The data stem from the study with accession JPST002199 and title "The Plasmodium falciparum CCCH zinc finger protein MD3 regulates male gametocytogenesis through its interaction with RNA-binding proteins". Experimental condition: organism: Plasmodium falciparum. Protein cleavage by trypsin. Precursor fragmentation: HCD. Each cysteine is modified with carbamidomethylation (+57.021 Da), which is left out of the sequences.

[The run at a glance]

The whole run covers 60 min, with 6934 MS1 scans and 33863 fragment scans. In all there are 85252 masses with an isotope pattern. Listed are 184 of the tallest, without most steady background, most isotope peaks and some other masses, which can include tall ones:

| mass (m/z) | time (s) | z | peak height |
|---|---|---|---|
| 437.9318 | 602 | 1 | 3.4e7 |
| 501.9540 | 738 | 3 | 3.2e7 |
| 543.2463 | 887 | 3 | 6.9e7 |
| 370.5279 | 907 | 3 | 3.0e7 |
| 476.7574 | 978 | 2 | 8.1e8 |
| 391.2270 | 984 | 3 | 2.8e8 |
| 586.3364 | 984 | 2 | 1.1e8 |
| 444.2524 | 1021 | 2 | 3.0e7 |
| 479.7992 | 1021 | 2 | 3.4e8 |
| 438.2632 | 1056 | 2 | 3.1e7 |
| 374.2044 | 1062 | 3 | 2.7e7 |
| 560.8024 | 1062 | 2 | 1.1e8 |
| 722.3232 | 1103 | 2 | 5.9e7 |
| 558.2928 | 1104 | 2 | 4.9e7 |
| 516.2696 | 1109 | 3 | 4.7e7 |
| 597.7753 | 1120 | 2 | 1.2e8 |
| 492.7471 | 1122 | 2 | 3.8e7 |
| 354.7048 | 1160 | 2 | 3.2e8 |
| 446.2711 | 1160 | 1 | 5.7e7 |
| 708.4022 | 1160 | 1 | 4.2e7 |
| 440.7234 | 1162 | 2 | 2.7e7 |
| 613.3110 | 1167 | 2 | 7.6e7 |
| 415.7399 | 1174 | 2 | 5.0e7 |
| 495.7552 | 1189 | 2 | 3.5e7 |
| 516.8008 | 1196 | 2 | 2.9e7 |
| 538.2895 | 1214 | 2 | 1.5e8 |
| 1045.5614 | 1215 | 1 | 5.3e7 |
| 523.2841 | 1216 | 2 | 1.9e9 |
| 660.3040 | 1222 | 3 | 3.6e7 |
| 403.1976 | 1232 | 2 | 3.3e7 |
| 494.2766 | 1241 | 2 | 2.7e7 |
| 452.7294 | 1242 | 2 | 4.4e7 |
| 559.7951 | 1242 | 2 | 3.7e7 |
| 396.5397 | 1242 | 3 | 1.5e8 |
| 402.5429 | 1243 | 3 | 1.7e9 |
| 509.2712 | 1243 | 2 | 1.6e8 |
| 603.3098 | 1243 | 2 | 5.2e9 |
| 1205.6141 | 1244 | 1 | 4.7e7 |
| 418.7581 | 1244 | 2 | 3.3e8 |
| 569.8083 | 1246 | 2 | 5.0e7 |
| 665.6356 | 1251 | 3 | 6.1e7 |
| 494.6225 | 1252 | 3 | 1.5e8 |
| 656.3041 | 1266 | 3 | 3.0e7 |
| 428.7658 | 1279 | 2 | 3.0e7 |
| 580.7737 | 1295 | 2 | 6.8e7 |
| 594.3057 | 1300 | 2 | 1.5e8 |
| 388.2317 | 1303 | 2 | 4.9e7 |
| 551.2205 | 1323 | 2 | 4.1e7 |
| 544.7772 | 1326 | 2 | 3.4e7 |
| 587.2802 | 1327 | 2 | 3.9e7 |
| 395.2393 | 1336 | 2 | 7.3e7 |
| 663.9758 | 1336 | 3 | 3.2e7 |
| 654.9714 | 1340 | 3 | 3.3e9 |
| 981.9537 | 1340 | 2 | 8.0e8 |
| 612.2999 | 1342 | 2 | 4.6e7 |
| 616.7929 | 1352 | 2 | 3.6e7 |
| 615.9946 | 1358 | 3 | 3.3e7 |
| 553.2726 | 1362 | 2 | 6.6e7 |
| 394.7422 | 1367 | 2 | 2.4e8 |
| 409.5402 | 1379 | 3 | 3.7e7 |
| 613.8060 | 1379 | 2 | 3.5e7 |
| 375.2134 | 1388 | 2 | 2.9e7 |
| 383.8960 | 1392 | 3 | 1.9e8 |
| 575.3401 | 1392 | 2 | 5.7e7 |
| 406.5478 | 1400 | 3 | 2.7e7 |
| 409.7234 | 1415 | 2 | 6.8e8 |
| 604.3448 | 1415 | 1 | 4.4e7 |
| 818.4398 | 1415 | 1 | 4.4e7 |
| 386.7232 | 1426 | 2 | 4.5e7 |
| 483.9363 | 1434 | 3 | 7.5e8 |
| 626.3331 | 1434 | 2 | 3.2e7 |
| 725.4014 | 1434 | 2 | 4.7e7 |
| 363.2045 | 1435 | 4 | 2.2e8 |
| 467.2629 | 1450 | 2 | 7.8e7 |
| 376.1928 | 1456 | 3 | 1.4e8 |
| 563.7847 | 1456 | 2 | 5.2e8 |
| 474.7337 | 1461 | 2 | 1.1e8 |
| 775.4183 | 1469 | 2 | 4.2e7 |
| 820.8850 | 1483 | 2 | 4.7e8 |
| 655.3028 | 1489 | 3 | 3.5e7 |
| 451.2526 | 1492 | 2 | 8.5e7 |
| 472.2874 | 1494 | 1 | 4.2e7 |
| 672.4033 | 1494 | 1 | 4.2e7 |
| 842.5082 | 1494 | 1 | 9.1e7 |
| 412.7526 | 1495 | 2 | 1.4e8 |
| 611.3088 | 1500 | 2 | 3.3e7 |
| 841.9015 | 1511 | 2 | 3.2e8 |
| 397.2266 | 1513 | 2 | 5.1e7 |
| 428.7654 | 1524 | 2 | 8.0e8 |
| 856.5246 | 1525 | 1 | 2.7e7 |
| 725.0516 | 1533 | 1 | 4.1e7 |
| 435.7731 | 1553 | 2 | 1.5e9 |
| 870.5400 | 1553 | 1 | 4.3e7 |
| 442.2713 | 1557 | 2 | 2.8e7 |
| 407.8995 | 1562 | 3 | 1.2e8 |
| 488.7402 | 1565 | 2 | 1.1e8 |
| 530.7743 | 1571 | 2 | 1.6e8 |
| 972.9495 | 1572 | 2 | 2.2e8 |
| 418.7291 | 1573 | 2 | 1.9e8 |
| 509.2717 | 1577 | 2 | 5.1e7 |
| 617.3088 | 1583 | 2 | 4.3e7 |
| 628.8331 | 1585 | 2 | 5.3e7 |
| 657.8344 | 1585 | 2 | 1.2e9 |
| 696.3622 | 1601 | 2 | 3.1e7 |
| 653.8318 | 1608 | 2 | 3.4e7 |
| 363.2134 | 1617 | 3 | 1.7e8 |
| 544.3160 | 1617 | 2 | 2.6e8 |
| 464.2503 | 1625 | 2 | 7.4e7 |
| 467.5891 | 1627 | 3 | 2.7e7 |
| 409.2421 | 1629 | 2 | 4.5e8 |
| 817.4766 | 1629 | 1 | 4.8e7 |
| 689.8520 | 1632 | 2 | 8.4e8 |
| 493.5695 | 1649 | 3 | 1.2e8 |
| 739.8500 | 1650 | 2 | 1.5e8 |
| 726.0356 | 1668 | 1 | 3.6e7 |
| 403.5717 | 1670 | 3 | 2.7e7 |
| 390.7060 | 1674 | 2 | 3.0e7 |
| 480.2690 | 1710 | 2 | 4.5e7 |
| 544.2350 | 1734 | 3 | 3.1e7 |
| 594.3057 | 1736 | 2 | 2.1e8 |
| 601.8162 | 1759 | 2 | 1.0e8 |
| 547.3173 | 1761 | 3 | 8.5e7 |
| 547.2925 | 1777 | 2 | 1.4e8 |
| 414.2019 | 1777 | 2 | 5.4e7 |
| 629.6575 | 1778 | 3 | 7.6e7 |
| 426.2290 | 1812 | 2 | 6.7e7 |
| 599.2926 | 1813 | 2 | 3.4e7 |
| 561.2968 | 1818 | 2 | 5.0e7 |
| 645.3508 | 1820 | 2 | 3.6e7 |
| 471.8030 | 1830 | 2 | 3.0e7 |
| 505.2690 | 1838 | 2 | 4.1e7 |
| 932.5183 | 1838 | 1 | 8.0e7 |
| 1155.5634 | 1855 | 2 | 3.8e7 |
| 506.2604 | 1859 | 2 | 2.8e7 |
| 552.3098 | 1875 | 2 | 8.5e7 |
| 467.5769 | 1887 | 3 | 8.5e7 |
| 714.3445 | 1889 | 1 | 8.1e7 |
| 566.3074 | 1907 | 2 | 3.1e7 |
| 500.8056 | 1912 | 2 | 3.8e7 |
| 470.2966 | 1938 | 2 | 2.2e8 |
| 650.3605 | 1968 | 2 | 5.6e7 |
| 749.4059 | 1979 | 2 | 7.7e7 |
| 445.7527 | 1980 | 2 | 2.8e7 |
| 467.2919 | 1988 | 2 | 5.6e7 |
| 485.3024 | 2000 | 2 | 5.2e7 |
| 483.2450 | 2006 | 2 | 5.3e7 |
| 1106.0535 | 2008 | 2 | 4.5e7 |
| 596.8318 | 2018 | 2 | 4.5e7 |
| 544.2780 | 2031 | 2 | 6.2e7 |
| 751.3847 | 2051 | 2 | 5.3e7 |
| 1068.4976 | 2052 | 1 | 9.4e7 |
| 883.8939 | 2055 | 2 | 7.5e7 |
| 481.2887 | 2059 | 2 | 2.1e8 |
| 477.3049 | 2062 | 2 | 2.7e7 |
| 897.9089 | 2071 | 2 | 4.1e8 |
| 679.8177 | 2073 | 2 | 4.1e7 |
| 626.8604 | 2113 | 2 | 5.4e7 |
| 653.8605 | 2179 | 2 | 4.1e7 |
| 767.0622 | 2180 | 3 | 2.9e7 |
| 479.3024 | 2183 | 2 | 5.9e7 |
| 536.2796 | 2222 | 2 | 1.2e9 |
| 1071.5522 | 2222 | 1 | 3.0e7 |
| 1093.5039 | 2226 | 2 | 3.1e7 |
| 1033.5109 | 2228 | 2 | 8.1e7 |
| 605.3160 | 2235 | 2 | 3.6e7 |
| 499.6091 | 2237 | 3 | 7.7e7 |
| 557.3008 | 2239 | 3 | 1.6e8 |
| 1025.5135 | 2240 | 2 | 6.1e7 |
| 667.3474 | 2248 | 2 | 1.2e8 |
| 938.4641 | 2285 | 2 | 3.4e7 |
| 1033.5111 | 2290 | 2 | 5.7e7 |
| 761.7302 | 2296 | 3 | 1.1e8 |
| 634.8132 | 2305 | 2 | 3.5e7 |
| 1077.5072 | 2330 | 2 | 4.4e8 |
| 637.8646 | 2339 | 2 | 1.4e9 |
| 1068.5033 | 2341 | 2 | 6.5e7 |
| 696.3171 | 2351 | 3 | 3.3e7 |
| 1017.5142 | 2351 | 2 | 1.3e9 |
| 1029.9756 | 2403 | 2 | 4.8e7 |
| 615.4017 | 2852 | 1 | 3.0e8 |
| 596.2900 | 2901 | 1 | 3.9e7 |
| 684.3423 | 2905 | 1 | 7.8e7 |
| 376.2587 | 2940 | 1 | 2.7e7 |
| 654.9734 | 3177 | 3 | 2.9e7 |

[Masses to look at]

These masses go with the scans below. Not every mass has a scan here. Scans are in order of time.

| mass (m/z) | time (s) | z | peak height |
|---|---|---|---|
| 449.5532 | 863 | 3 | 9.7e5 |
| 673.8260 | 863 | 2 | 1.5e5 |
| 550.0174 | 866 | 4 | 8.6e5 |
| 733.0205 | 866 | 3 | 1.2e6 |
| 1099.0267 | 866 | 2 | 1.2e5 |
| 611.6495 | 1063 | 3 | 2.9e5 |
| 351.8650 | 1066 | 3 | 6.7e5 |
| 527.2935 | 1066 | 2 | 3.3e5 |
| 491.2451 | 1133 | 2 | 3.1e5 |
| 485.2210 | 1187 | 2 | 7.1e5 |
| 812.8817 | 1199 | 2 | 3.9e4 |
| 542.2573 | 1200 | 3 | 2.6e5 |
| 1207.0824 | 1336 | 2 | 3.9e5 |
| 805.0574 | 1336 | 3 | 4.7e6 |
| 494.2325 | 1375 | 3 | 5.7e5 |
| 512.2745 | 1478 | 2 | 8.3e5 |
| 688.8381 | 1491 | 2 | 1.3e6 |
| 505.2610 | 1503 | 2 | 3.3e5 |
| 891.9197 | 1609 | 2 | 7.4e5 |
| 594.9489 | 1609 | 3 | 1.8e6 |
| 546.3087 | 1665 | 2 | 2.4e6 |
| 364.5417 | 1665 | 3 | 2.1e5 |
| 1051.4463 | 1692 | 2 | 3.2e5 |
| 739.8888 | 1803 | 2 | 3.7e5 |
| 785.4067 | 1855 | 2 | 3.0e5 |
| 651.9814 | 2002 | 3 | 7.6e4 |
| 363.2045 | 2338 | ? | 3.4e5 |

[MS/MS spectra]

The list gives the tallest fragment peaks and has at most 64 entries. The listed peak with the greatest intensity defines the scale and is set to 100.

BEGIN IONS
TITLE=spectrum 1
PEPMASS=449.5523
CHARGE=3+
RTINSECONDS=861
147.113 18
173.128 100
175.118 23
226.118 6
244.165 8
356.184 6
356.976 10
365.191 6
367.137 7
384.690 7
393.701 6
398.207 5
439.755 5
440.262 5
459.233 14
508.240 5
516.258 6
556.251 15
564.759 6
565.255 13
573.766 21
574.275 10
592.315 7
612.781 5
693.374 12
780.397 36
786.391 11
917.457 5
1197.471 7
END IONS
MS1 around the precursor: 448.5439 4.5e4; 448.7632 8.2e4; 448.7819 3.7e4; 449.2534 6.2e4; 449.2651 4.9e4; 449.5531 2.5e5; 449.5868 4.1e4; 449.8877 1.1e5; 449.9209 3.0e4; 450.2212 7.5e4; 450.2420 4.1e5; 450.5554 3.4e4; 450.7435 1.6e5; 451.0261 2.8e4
Explained peaks:
173.128	a2
780.397	y6
175.118	y1
573.766	y9 2+
459.233	y7 2+
565.255	y9-NH3 2+
693.374	y5
367.137	internal DNH
516.258	y8 2+
564.759	y9-H2O 2+
917.457	y7
Proposed peptides:
* SLDNHSENFKR, 99%

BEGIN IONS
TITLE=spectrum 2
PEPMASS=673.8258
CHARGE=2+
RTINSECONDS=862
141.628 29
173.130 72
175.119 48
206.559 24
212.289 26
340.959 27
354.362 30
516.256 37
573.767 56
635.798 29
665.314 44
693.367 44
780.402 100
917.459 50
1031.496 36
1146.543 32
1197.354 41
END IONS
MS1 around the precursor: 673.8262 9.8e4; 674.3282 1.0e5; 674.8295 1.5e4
The same neutral mass as scan 1, in a different charge state and at about the same time. The peaks in common include scan 1's y1, y5, y6, y7, y8 2+ and y9 2+.
Explained peaks:
780.402	y6
173.130	a2
573.767	y9 2+
917.459	y7
175.119	y1
665.314	p-NH3 2+
693.367	y5
516.256	y8 2+
1031.496	y8
1146.543	y9
Proposed peptides:
* SLDNHSENFKR, 99%

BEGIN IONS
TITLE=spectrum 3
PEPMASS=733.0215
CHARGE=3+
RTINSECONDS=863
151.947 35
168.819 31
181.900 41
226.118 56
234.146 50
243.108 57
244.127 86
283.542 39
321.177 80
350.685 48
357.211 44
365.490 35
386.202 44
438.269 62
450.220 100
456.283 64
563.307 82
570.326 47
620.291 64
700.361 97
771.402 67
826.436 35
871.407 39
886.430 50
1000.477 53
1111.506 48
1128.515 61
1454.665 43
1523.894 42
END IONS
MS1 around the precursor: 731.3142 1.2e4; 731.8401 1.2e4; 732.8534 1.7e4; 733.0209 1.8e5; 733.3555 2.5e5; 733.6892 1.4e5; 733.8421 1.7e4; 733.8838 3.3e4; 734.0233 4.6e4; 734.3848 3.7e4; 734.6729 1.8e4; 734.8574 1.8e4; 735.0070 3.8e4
Explained peaks:
450.220	y4
700.361	y6
244.127	internal DK
563.307	y5
321.177	y3
771.402	y7
456.283	b4
620.291	y11-NH3 2+
438.269	b4-H2O
1128.515	y10
243.108	internal NQ
1000.477	y9
234.146	y2
886.430	y8
1111.506	y10-NH3
350.685	y6 2+
570.326	b5
386.202	y7 2+
357.211	b3
871.407	y15 2+
826.436	b7
Proposed peptides:
* IDKVNQQDQQNDAHIESSK, 99%

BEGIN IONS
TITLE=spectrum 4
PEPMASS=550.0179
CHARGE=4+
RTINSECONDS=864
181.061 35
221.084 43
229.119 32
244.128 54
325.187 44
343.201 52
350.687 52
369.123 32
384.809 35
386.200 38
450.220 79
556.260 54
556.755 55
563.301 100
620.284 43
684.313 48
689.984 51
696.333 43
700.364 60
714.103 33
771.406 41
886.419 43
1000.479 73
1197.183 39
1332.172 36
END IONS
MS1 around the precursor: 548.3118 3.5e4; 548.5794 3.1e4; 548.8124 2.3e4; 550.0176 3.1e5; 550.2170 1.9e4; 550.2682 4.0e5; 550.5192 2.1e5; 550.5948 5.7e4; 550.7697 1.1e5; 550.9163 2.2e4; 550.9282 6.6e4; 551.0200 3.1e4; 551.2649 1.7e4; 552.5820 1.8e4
Same neutral mass as scan 3, at another charge and at about the same time. The peaks in common include scan 3's y4, y5, y6, y6 2+, y7, y7 2+, y8 and y9.
Explained peaks:
563.301	y5
450.220	y4
1000.479	y9
700.364	y6
244.128	internal DK
556.260	y10-NH3 2+
350.687	y6 2+
343.201	internal DKV
684.313	b18 3+
886.419	y8
620.284	y11-NH3 2+
771.406	y7
386.200	y7 2+
229.119	b2
Proposed peptides:
* IDKVNQQDQQNDAHIESSK, 90%

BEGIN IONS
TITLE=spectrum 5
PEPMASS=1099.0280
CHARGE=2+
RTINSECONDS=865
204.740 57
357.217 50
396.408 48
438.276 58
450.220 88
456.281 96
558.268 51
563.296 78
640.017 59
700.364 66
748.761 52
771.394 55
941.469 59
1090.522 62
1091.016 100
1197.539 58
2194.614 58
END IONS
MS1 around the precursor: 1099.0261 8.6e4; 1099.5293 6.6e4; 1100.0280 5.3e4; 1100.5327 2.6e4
The same neutral mass as scan 4, at another charge and at about the same time. The peaks in common include scan 4's y4, y5, y6 and y7.
Explained peaks:
1091.016	p-NH3 2+ iso1
456.281	b4
450.220	y4
563.296	y5
700.364	y6
1090.522	p-NH3 2+
941.469	b8
438.276	b4-H2O
771.394	y7
357.217	b3
Proposed peptides:
* IDKVNQQDQQNDAHIESSK, 90%

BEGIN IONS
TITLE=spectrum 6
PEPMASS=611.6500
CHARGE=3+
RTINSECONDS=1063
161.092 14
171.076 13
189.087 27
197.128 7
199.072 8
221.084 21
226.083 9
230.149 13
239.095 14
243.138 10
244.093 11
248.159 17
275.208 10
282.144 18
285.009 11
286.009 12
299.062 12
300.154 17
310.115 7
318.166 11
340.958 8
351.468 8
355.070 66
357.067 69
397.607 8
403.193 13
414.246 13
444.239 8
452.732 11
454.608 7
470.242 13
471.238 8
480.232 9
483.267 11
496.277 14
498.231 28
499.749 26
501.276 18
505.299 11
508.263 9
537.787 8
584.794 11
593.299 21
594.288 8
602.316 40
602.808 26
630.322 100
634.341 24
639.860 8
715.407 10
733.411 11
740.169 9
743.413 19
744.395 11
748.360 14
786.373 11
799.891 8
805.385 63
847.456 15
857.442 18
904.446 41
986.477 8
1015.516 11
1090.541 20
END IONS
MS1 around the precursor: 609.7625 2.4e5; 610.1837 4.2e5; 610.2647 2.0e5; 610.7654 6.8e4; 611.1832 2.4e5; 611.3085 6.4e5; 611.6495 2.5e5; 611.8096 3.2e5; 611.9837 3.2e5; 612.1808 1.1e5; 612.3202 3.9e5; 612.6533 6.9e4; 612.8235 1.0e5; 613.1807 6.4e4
Explained peaks:
630.322	b6
602.316	y10 2+
634.341	y5
1090.541	y9
743.413	b7
857.442	b8
501.276	b5
847.456	y7
414.246	b4
483.267	b5-H2O
505.299	y4
733.411	y6
715.407	y6-H2O
275.208	y2
Proposed peptides:
* RASVSEINENVEETKK, 99%

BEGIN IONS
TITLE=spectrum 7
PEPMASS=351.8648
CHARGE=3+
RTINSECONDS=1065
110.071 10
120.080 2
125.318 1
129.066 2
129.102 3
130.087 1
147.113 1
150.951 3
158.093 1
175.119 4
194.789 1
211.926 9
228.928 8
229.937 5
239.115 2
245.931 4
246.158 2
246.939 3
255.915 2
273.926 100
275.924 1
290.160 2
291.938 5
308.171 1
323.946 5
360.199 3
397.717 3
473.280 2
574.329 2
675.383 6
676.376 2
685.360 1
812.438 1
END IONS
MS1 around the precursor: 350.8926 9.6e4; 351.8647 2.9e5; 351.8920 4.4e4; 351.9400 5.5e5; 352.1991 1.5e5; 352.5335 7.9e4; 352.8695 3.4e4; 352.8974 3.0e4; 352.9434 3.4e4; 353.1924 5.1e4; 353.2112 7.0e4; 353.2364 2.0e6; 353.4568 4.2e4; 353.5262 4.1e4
Explained peaks:
110.071	imm(H)
675.383	y6
175.119	y1
397.717	y7-H2O 2+
360.199	y3
246.158	y2
129.066	b2
574.329	y5
473.280	y4
676.376	b7-H2O
812.438	y7
158.093	y1-NH3
Proposed peptides:
* AGIHTTLNAR, 99%

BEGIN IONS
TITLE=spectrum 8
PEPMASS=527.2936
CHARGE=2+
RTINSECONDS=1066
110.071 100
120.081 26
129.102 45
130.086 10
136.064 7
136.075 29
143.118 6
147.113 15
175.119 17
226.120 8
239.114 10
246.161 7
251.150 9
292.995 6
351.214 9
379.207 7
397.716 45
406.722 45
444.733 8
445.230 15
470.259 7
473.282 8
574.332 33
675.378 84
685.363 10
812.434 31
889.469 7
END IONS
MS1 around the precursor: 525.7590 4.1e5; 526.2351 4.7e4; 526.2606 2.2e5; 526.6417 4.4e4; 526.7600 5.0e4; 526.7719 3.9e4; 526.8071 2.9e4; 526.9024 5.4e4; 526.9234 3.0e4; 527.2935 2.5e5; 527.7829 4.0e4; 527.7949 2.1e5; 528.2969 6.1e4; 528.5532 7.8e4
The same neutral mass as scan 7, in a different charge state and at about the same time. Shared peaks include that scan's y1, y4, y5, y6 and y7.
Explained peaks:
110.071	imm(H)
675.378	y6
397.716	y7-H2O 2+
406.722	y7 2+
574.332	y5
812.434	y7
175.119	y1
239.114	internal HT
351.214	a4
251.150	internal IH
473.282	y4
379.207	b4
Proposed peptides:
* AGIHTTLNAR, 99%

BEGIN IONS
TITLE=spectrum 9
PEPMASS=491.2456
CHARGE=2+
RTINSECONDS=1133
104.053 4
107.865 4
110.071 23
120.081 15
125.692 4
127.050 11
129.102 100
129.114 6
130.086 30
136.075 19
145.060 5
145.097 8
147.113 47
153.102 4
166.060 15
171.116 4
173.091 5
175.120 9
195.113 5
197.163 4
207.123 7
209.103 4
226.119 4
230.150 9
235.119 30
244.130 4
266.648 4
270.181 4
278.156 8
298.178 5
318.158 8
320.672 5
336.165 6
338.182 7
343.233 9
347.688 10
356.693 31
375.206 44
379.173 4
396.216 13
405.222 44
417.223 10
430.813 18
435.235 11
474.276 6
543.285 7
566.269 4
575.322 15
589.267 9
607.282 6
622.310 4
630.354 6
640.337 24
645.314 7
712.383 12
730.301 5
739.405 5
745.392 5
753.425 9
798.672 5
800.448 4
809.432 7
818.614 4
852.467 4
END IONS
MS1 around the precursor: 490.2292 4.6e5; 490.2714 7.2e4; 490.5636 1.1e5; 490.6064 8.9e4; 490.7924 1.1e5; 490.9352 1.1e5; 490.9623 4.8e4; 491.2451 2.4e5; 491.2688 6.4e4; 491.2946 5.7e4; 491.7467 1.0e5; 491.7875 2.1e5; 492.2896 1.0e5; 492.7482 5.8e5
Explained peaks:
129.102	y1-H2O
147.113	y1
375.206	y3
405.222	y7 2+
356.693	y6 2+
130.086	y1-NH3
235.119	internal PH
110.071	imm(H)
575.322	y5
396.216	y7-H2O 2+
712.383	y6
435.235	internal PHTV
347.688	y6-H2O 2+
589.267	b6-H2O
278.156	y2
318.158	internal PHT-H2O
207.123	internal PH-CO
809.432	y7
338.182	internal HTV
607.282	b6
474.276	y4
336.165	internal PHT
145.060	a2
298.178	internal TVP
104.053	imm(M)
Proposed peptides:
* GDPHTVPMK, 99%

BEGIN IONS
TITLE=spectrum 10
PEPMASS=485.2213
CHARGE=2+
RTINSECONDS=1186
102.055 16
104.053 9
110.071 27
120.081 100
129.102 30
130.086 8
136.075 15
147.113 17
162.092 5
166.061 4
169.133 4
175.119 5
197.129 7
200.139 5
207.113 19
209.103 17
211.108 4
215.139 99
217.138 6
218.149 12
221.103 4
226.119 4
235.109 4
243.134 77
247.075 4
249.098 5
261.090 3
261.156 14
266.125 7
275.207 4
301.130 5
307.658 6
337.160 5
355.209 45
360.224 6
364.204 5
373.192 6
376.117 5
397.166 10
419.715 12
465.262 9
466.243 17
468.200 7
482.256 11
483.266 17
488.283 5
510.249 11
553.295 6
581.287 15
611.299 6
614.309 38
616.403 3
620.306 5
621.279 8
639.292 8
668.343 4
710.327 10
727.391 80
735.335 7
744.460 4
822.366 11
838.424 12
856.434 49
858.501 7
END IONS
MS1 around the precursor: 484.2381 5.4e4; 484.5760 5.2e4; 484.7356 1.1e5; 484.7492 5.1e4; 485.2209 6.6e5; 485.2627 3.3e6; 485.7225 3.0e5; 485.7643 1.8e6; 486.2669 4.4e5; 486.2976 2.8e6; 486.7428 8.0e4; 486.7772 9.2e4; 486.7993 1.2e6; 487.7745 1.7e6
Explained peaks:
120.081	imm(F)
129.102	y1-H2O
207.113	a2
147.113	y1
102.055	imm(E)
261.156	y2
822.366	y7
104.053	imm(M)
130.086	y1-NH3
735.335	y6
360.224	y3
620.306	y5
376.117	internal DME
235.109	b2
Proposed peptides:
* FSDMEVNK, 99%

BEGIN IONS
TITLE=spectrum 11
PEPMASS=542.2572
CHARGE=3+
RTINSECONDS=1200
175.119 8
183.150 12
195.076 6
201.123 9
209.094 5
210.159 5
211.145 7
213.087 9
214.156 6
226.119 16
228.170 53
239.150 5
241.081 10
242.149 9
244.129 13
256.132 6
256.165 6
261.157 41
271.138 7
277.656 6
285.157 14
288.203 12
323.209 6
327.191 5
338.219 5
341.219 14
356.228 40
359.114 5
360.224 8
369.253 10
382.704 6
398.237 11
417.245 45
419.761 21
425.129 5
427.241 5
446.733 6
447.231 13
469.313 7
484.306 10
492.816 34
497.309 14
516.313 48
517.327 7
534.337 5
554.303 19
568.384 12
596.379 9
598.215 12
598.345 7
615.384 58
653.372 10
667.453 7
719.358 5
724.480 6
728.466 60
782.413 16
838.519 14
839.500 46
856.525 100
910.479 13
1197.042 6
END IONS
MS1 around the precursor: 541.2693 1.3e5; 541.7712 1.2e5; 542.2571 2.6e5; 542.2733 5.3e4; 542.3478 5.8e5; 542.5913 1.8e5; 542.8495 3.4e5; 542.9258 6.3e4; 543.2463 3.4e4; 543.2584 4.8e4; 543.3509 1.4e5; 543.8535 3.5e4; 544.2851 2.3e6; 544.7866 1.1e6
Explained peaks:
417.245	y3
554.303	y4
782.413	y6
910.479	y7
447.231	y7-NH3 2+
288.203	y2
598.215	b5-H2O
653.372	y5
241.081	b2-NH3
175.119	y1
277.656	y4 2+
446.733	y7-H2O 2+
382.704	y6-H2O 2+
327.191	y5 2+
Proposed peptides:
* QEDNEVQEVHEIR, 99%

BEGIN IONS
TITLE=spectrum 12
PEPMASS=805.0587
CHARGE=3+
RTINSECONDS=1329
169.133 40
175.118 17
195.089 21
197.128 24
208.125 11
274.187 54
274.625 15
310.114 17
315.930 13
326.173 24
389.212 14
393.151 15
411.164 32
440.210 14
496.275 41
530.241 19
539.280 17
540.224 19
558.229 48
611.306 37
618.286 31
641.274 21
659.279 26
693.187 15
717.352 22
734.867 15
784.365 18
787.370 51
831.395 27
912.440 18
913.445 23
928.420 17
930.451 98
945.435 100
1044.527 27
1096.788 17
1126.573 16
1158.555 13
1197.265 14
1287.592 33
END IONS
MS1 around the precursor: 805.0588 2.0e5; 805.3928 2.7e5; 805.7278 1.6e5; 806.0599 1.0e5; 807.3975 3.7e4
Explained peaks:
945.435	y8
930.451	b8
274.187	y2
169.133	internal PV-CO
1287.592	y11
618.286	y5
831.395	y7
197.128	internal PV
326.173	internal PVE
717.352	y6
912.440	b8-H2O
928.420	y8-NH3
175.118	y1
539.280	internal PVENV
1126.573	b10
734.867	b13 2+
389.212	y3
1158.555	y10
Proposed peptides:
* KTNVEETQPVENVNNVNDDVR, 99%

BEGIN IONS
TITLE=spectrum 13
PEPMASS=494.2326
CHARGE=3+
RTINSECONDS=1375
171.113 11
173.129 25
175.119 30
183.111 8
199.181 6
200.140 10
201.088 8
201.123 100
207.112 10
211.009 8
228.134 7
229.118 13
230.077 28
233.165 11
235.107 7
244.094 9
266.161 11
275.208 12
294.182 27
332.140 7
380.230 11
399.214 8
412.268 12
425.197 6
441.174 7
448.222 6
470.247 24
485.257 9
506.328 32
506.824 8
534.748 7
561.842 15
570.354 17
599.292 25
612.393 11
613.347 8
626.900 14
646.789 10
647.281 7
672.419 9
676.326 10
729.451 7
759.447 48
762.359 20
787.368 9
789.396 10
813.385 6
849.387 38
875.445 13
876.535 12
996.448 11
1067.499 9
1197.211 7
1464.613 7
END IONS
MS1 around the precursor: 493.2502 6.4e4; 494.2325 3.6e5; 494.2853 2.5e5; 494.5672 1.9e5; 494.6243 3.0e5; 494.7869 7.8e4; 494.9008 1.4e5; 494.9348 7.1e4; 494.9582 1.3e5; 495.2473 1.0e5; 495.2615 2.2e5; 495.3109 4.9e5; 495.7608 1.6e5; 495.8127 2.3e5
Explained peaks:
849.387	y7
175.119	y1
599.292	y5
470.247	y4
762.359	y6
996.448	y8
171.113	b2
646.789	y11-H2O 2+
1067.499	y9
399.214	y3
647.281	y11-NH3 2+
425.197	y7 2+
Proposed peptides:
* AVQDAFSYEASHR, 99%

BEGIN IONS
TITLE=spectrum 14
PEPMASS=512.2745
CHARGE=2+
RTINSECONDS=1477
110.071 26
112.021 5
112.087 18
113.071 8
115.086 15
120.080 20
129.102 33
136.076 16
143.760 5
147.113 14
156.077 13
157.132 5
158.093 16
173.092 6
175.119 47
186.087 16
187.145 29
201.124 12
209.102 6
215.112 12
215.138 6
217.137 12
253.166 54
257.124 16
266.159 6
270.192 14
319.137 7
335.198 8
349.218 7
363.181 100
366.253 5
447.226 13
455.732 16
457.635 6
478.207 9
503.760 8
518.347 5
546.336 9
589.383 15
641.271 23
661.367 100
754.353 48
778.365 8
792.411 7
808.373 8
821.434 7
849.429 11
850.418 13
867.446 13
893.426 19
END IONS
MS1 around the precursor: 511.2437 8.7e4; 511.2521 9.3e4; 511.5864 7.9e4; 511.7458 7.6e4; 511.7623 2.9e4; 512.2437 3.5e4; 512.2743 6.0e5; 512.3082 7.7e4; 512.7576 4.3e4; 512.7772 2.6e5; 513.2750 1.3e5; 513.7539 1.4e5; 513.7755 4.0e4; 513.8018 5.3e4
Explained peaks:
661.367	b5
363.181	y3
253.166	b2-NH3
754.353	y6
175.119	y1
641.271	y5
893.426	y7-NH3
112.087	imm(R-NH3)
136.076	imm(Y)
158.093	y1-NH3
455.732	y7 2+
270.192	b2
215.112	y2-NH3
849.429	b7
478.207	y4
546.336	b4
503.760	p-NH3 2+
821.434	a7
792.411	b6
366.253	b3-NH3
518.347	a4
Proposed peptides:
* IRIYDMGR, 99%

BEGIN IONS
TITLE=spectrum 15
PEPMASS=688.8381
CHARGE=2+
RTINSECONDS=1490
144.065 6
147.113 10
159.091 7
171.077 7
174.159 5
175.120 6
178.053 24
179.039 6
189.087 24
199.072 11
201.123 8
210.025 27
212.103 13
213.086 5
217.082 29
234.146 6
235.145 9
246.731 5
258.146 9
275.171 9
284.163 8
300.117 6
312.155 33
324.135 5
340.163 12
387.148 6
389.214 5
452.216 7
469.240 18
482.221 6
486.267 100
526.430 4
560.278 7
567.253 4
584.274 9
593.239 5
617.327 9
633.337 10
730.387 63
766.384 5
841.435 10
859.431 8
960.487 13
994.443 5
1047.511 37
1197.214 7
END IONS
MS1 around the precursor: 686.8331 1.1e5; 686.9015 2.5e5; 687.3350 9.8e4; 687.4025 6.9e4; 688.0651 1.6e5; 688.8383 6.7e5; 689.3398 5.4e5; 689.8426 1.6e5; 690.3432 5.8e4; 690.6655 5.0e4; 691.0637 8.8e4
Explained peaks:
486.267	y4
730.387	y6
1047.511	y9
312.155	b3-H2O
217.082	b2
189.087	a2
469.240	y4-NH3
960.487	y8
212.103	internal PN
340.163	internal PNQ
199.072	b2-H2O
633.337	y5
147.113	y1
275.171	y2
258.146	y2-NH3
201.123	internal IS
859.431	y7
389.214	y3
Proposed peptides:
* DTISTEPFPNQK, 99%

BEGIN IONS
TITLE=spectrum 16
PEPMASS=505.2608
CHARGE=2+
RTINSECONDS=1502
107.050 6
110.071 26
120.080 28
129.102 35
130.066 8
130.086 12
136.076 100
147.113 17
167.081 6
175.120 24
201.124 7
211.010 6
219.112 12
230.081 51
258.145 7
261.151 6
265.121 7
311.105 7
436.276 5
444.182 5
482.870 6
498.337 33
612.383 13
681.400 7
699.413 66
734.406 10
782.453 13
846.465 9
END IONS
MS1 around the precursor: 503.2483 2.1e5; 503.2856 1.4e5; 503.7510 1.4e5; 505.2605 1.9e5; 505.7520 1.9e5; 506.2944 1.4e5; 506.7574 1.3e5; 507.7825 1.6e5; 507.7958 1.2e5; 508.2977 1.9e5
Explained peaks:
136.076	imm(Y)
699.413	y6
498.337	y4
175.120	y1
782.453	y7-CH4SO
612.383	y5
846.465	y7
311.105	b2
681.400	y6-H2O
Proposed peptides:
* YM(+15.99)SNPLLR, 99%

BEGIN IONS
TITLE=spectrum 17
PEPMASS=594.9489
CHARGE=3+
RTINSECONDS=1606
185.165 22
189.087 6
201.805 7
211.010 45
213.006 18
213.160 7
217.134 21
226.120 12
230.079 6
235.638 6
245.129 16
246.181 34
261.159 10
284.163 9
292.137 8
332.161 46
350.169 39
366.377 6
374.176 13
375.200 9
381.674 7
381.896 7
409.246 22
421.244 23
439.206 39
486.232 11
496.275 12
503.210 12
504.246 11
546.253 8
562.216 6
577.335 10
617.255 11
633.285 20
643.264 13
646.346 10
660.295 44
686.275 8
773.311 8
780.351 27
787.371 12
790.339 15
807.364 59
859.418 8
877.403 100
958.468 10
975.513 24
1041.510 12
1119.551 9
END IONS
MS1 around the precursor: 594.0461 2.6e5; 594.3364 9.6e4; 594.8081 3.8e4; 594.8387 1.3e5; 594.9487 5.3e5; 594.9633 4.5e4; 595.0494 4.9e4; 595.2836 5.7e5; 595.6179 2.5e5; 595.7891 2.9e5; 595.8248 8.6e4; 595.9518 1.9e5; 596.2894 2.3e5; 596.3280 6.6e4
Explained peaks:
877.403	y7
807.364	b7
660.295	b6
439.206	y7 2+
780.351	y6
217.134	internal PF-CO
633.285	y5
245.129	internal PF
790.339	b7-NH3
643.264	b6-NH3
226.120	b2-NH3
617.255	internal PFEEN
486.232	y4-H2O
504.246	y4
261.159	y2
958.468	y8-H2O
375.200	y3
546.253	b5
381.674	y6-H2O 2+
230.079	internal DN
189.087	internal ST
Proposed peptides:
* NKSTDNFVPFEENNK, 99%

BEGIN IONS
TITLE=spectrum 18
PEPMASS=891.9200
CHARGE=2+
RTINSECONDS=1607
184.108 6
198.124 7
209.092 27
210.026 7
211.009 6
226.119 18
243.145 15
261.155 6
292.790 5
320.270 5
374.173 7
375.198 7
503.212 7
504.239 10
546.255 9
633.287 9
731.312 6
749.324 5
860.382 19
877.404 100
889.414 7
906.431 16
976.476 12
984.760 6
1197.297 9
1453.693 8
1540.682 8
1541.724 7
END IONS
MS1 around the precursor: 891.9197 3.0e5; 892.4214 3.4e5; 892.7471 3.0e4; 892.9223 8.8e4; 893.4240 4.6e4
The same neutral mass as scan 17, in a different charge state and at about the same time. Recurring here: scan 17's b5, y2, y3, y4, y5 and y7.
Explained peaks:
877.404	y7
860.382	y7-NH3
226.119	b2-NH3
906.431	b8
243.145	b2
976.476	y8
504.239	y4
633.287	y5
546.255	b5
1540.682	y13
503.212	internal PFEE
374.173	internal PFE
889.414	b8-NH3
375.198	y3
261.155	y2
Proposed peptides:
* NKSTDNFVPFEENNK, 99%

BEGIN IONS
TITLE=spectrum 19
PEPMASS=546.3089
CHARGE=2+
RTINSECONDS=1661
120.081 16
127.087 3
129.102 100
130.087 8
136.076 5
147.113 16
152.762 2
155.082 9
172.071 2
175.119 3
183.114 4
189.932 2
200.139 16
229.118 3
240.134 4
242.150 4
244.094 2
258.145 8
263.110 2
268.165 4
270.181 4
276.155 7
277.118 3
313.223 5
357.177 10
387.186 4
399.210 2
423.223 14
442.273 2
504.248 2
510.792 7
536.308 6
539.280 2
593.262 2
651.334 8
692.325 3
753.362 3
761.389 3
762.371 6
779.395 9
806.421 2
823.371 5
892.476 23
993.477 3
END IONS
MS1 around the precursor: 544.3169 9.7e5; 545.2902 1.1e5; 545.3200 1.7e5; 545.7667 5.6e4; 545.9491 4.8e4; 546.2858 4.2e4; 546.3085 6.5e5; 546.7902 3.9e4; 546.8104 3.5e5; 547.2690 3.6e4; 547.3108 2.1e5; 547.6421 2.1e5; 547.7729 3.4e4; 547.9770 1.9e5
Explained peaks:
129.102	y1-H2O
892.476	y7
147.113	y1
200.139	b2
120.081	imm(F)
423.223	y3
357.177	internal LQD
779.395	y6
130.087	y1-NH3
258.145	y2-H2O
651.334	y5
510.792	y8 2+
276.155	y2
536.308	y4
762.371	y6-NH3
313.223	b3
242.150	internal LQ
183.114	b2-NH3
229.118	internal DI
761.389	y6-H2O
277.118	internal FE
539.280	b5-NH3
244.094	internal QD
504.248	internal QDIF
Proposed peptides:
* AKLQDIFEK, 99%

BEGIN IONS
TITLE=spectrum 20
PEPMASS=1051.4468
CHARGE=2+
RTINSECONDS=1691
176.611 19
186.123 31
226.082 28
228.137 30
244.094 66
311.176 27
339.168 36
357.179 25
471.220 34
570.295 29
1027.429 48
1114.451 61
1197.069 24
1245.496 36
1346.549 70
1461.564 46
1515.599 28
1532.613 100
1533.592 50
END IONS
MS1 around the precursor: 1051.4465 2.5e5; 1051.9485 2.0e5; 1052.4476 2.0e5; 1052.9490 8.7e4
Explained peaks:
1532.613	y14
1346.549	y12
244.094	b2
1114.451	y10
1027.429	y9
1461.564	y13
339.168	b3-H2O
1245.496	y11
471.220	b4
228.137	internal NI
570.295	b5
1515.599	y14-NH3
226.082	b2-H2O
357.179	b3
Proposed peptides:
* ENINVADTMSSSDMNNTMK, 99%

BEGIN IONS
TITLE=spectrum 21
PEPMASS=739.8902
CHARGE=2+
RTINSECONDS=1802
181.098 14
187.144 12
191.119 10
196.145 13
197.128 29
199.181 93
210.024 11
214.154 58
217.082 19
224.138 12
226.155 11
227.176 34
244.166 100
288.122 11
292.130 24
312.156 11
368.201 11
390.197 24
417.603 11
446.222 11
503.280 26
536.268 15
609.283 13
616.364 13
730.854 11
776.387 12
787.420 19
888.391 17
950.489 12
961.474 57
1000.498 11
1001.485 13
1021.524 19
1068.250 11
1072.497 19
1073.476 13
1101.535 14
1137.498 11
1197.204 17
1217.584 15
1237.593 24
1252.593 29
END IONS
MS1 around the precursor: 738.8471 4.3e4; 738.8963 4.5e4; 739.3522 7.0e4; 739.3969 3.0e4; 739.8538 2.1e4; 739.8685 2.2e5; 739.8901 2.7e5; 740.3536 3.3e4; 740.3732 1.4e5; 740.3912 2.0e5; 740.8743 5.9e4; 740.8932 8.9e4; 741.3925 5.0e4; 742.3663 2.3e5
Explained peaks:
199.181	a2
961.474	y8
227.176	b2
1252.593	y10
503.280	y4
390.197	y3
1072.497	y9-NH3
536.268	y9-H2O 2+
616.364	y5
776.387	y6
Proposed peptides:
* LIYQGQCLLNEK, 99%

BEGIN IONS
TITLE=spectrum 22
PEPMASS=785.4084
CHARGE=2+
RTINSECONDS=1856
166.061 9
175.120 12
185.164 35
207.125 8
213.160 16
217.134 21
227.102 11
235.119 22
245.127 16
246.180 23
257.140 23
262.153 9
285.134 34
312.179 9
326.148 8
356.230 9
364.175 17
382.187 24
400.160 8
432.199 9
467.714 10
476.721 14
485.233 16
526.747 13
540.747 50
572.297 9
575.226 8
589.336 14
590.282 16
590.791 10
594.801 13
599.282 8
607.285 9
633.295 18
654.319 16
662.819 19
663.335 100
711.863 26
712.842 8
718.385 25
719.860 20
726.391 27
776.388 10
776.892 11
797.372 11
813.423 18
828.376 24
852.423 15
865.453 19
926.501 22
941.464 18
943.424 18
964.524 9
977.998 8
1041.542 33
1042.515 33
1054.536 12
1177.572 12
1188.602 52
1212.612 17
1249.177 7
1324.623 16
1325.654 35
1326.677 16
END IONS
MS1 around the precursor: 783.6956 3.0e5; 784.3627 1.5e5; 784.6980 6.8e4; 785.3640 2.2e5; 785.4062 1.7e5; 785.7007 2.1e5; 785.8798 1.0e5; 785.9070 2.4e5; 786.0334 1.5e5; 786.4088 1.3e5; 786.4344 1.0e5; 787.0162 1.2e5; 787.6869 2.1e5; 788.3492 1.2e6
Explained peaks:
718.385	y6
246.180	y2
662.819	b11 2+
865.453	y7
1324.623	b11
852.423	b7
1177.572	b10
776.892	p-NH3 2+
964.524	y8
712.842	y12-NH3 2+
Proposed peptides:
* KAYENVFPNNFVK, 90%
Further peaks fit a co-eluting peptide: MPEGTLICNLEHR (2+, m/z 785.38): y1 175.120, y2 312.179, y6 828.376, y7 941.464, y8 1054.536, y10 1212.612

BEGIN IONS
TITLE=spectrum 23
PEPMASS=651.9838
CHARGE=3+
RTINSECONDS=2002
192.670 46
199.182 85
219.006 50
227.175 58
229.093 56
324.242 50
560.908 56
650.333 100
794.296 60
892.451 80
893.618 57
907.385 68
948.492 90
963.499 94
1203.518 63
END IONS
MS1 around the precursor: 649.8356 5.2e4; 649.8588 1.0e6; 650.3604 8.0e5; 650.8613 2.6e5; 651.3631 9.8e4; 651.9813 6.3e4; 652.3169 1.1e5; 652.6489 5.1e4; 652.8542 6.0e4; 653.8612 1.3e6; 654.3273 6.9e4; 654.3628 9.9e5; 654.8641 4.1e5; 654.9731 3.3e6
Explained peaks:
650.333	y5
948.492	y8
907.385	b8
794.296	b7
Proposed peptides:
* HGEPEEDIVGLQAFQER, 90%

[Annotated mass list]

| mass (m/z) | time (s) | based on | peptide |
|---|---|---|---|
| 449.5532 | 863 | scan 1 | SLDNHSENFKR |
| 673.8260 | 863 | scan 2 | SLDNHSENFKR |
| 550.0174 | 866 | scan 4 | IDKVNQQDQQNDAHIESSK |
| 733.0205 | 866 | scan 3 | IDKVNQQDQQNDAHIESSK |
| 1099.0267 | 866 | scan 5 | IDKVNQQDQQNDAHIESSK |
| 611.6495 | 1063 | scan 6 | RASVSEINENVEETKK |
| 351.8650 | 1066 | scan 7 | AGIHTTLNAR |
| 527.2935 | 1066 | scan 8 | AGIHTTLNAR |
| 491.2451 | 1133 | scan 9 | GDPHTVPMK |
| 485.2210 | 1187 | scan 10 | FSDMEVNK |
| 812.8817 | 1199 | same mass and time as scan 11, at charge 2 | QEDNEVQEVHEIR |
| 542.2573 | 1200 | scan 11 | QEDNEVQEVHEIR |
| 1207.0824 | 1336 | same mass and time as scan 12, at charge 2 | KTNVEETQPVENVNNVNDDVR |
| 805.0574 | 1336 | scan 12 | KTNVEETQPVENVNNVNDDVR |
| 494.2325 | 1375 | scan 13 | AVQDAFSYEASHR |
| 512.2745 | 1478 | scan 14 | IRIYDMGR |
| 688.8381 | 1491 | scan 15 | DTISTEPFPNQK |
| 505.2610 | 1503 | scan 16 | YM(+15.99)SNPLLR |
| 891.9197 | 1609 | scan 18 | NKSTDNFVPFEENNK |
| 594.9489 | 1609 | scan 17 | NKSTDNFVPFEENNK |
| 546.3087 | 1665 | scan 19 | AKLQDIFEK |
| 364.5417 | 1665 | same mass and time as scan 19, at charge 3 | AKLQDIFEK |
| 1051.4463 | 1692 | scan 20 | ENINVADTMSSSDMNNTMK |
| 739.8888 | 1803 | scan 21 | LIYQGQCLLNEK |
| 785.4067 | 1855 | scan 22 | KAYENVFPNNFVK |
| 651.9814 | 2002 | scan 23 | HGEPEEDIVGLQAFQER |
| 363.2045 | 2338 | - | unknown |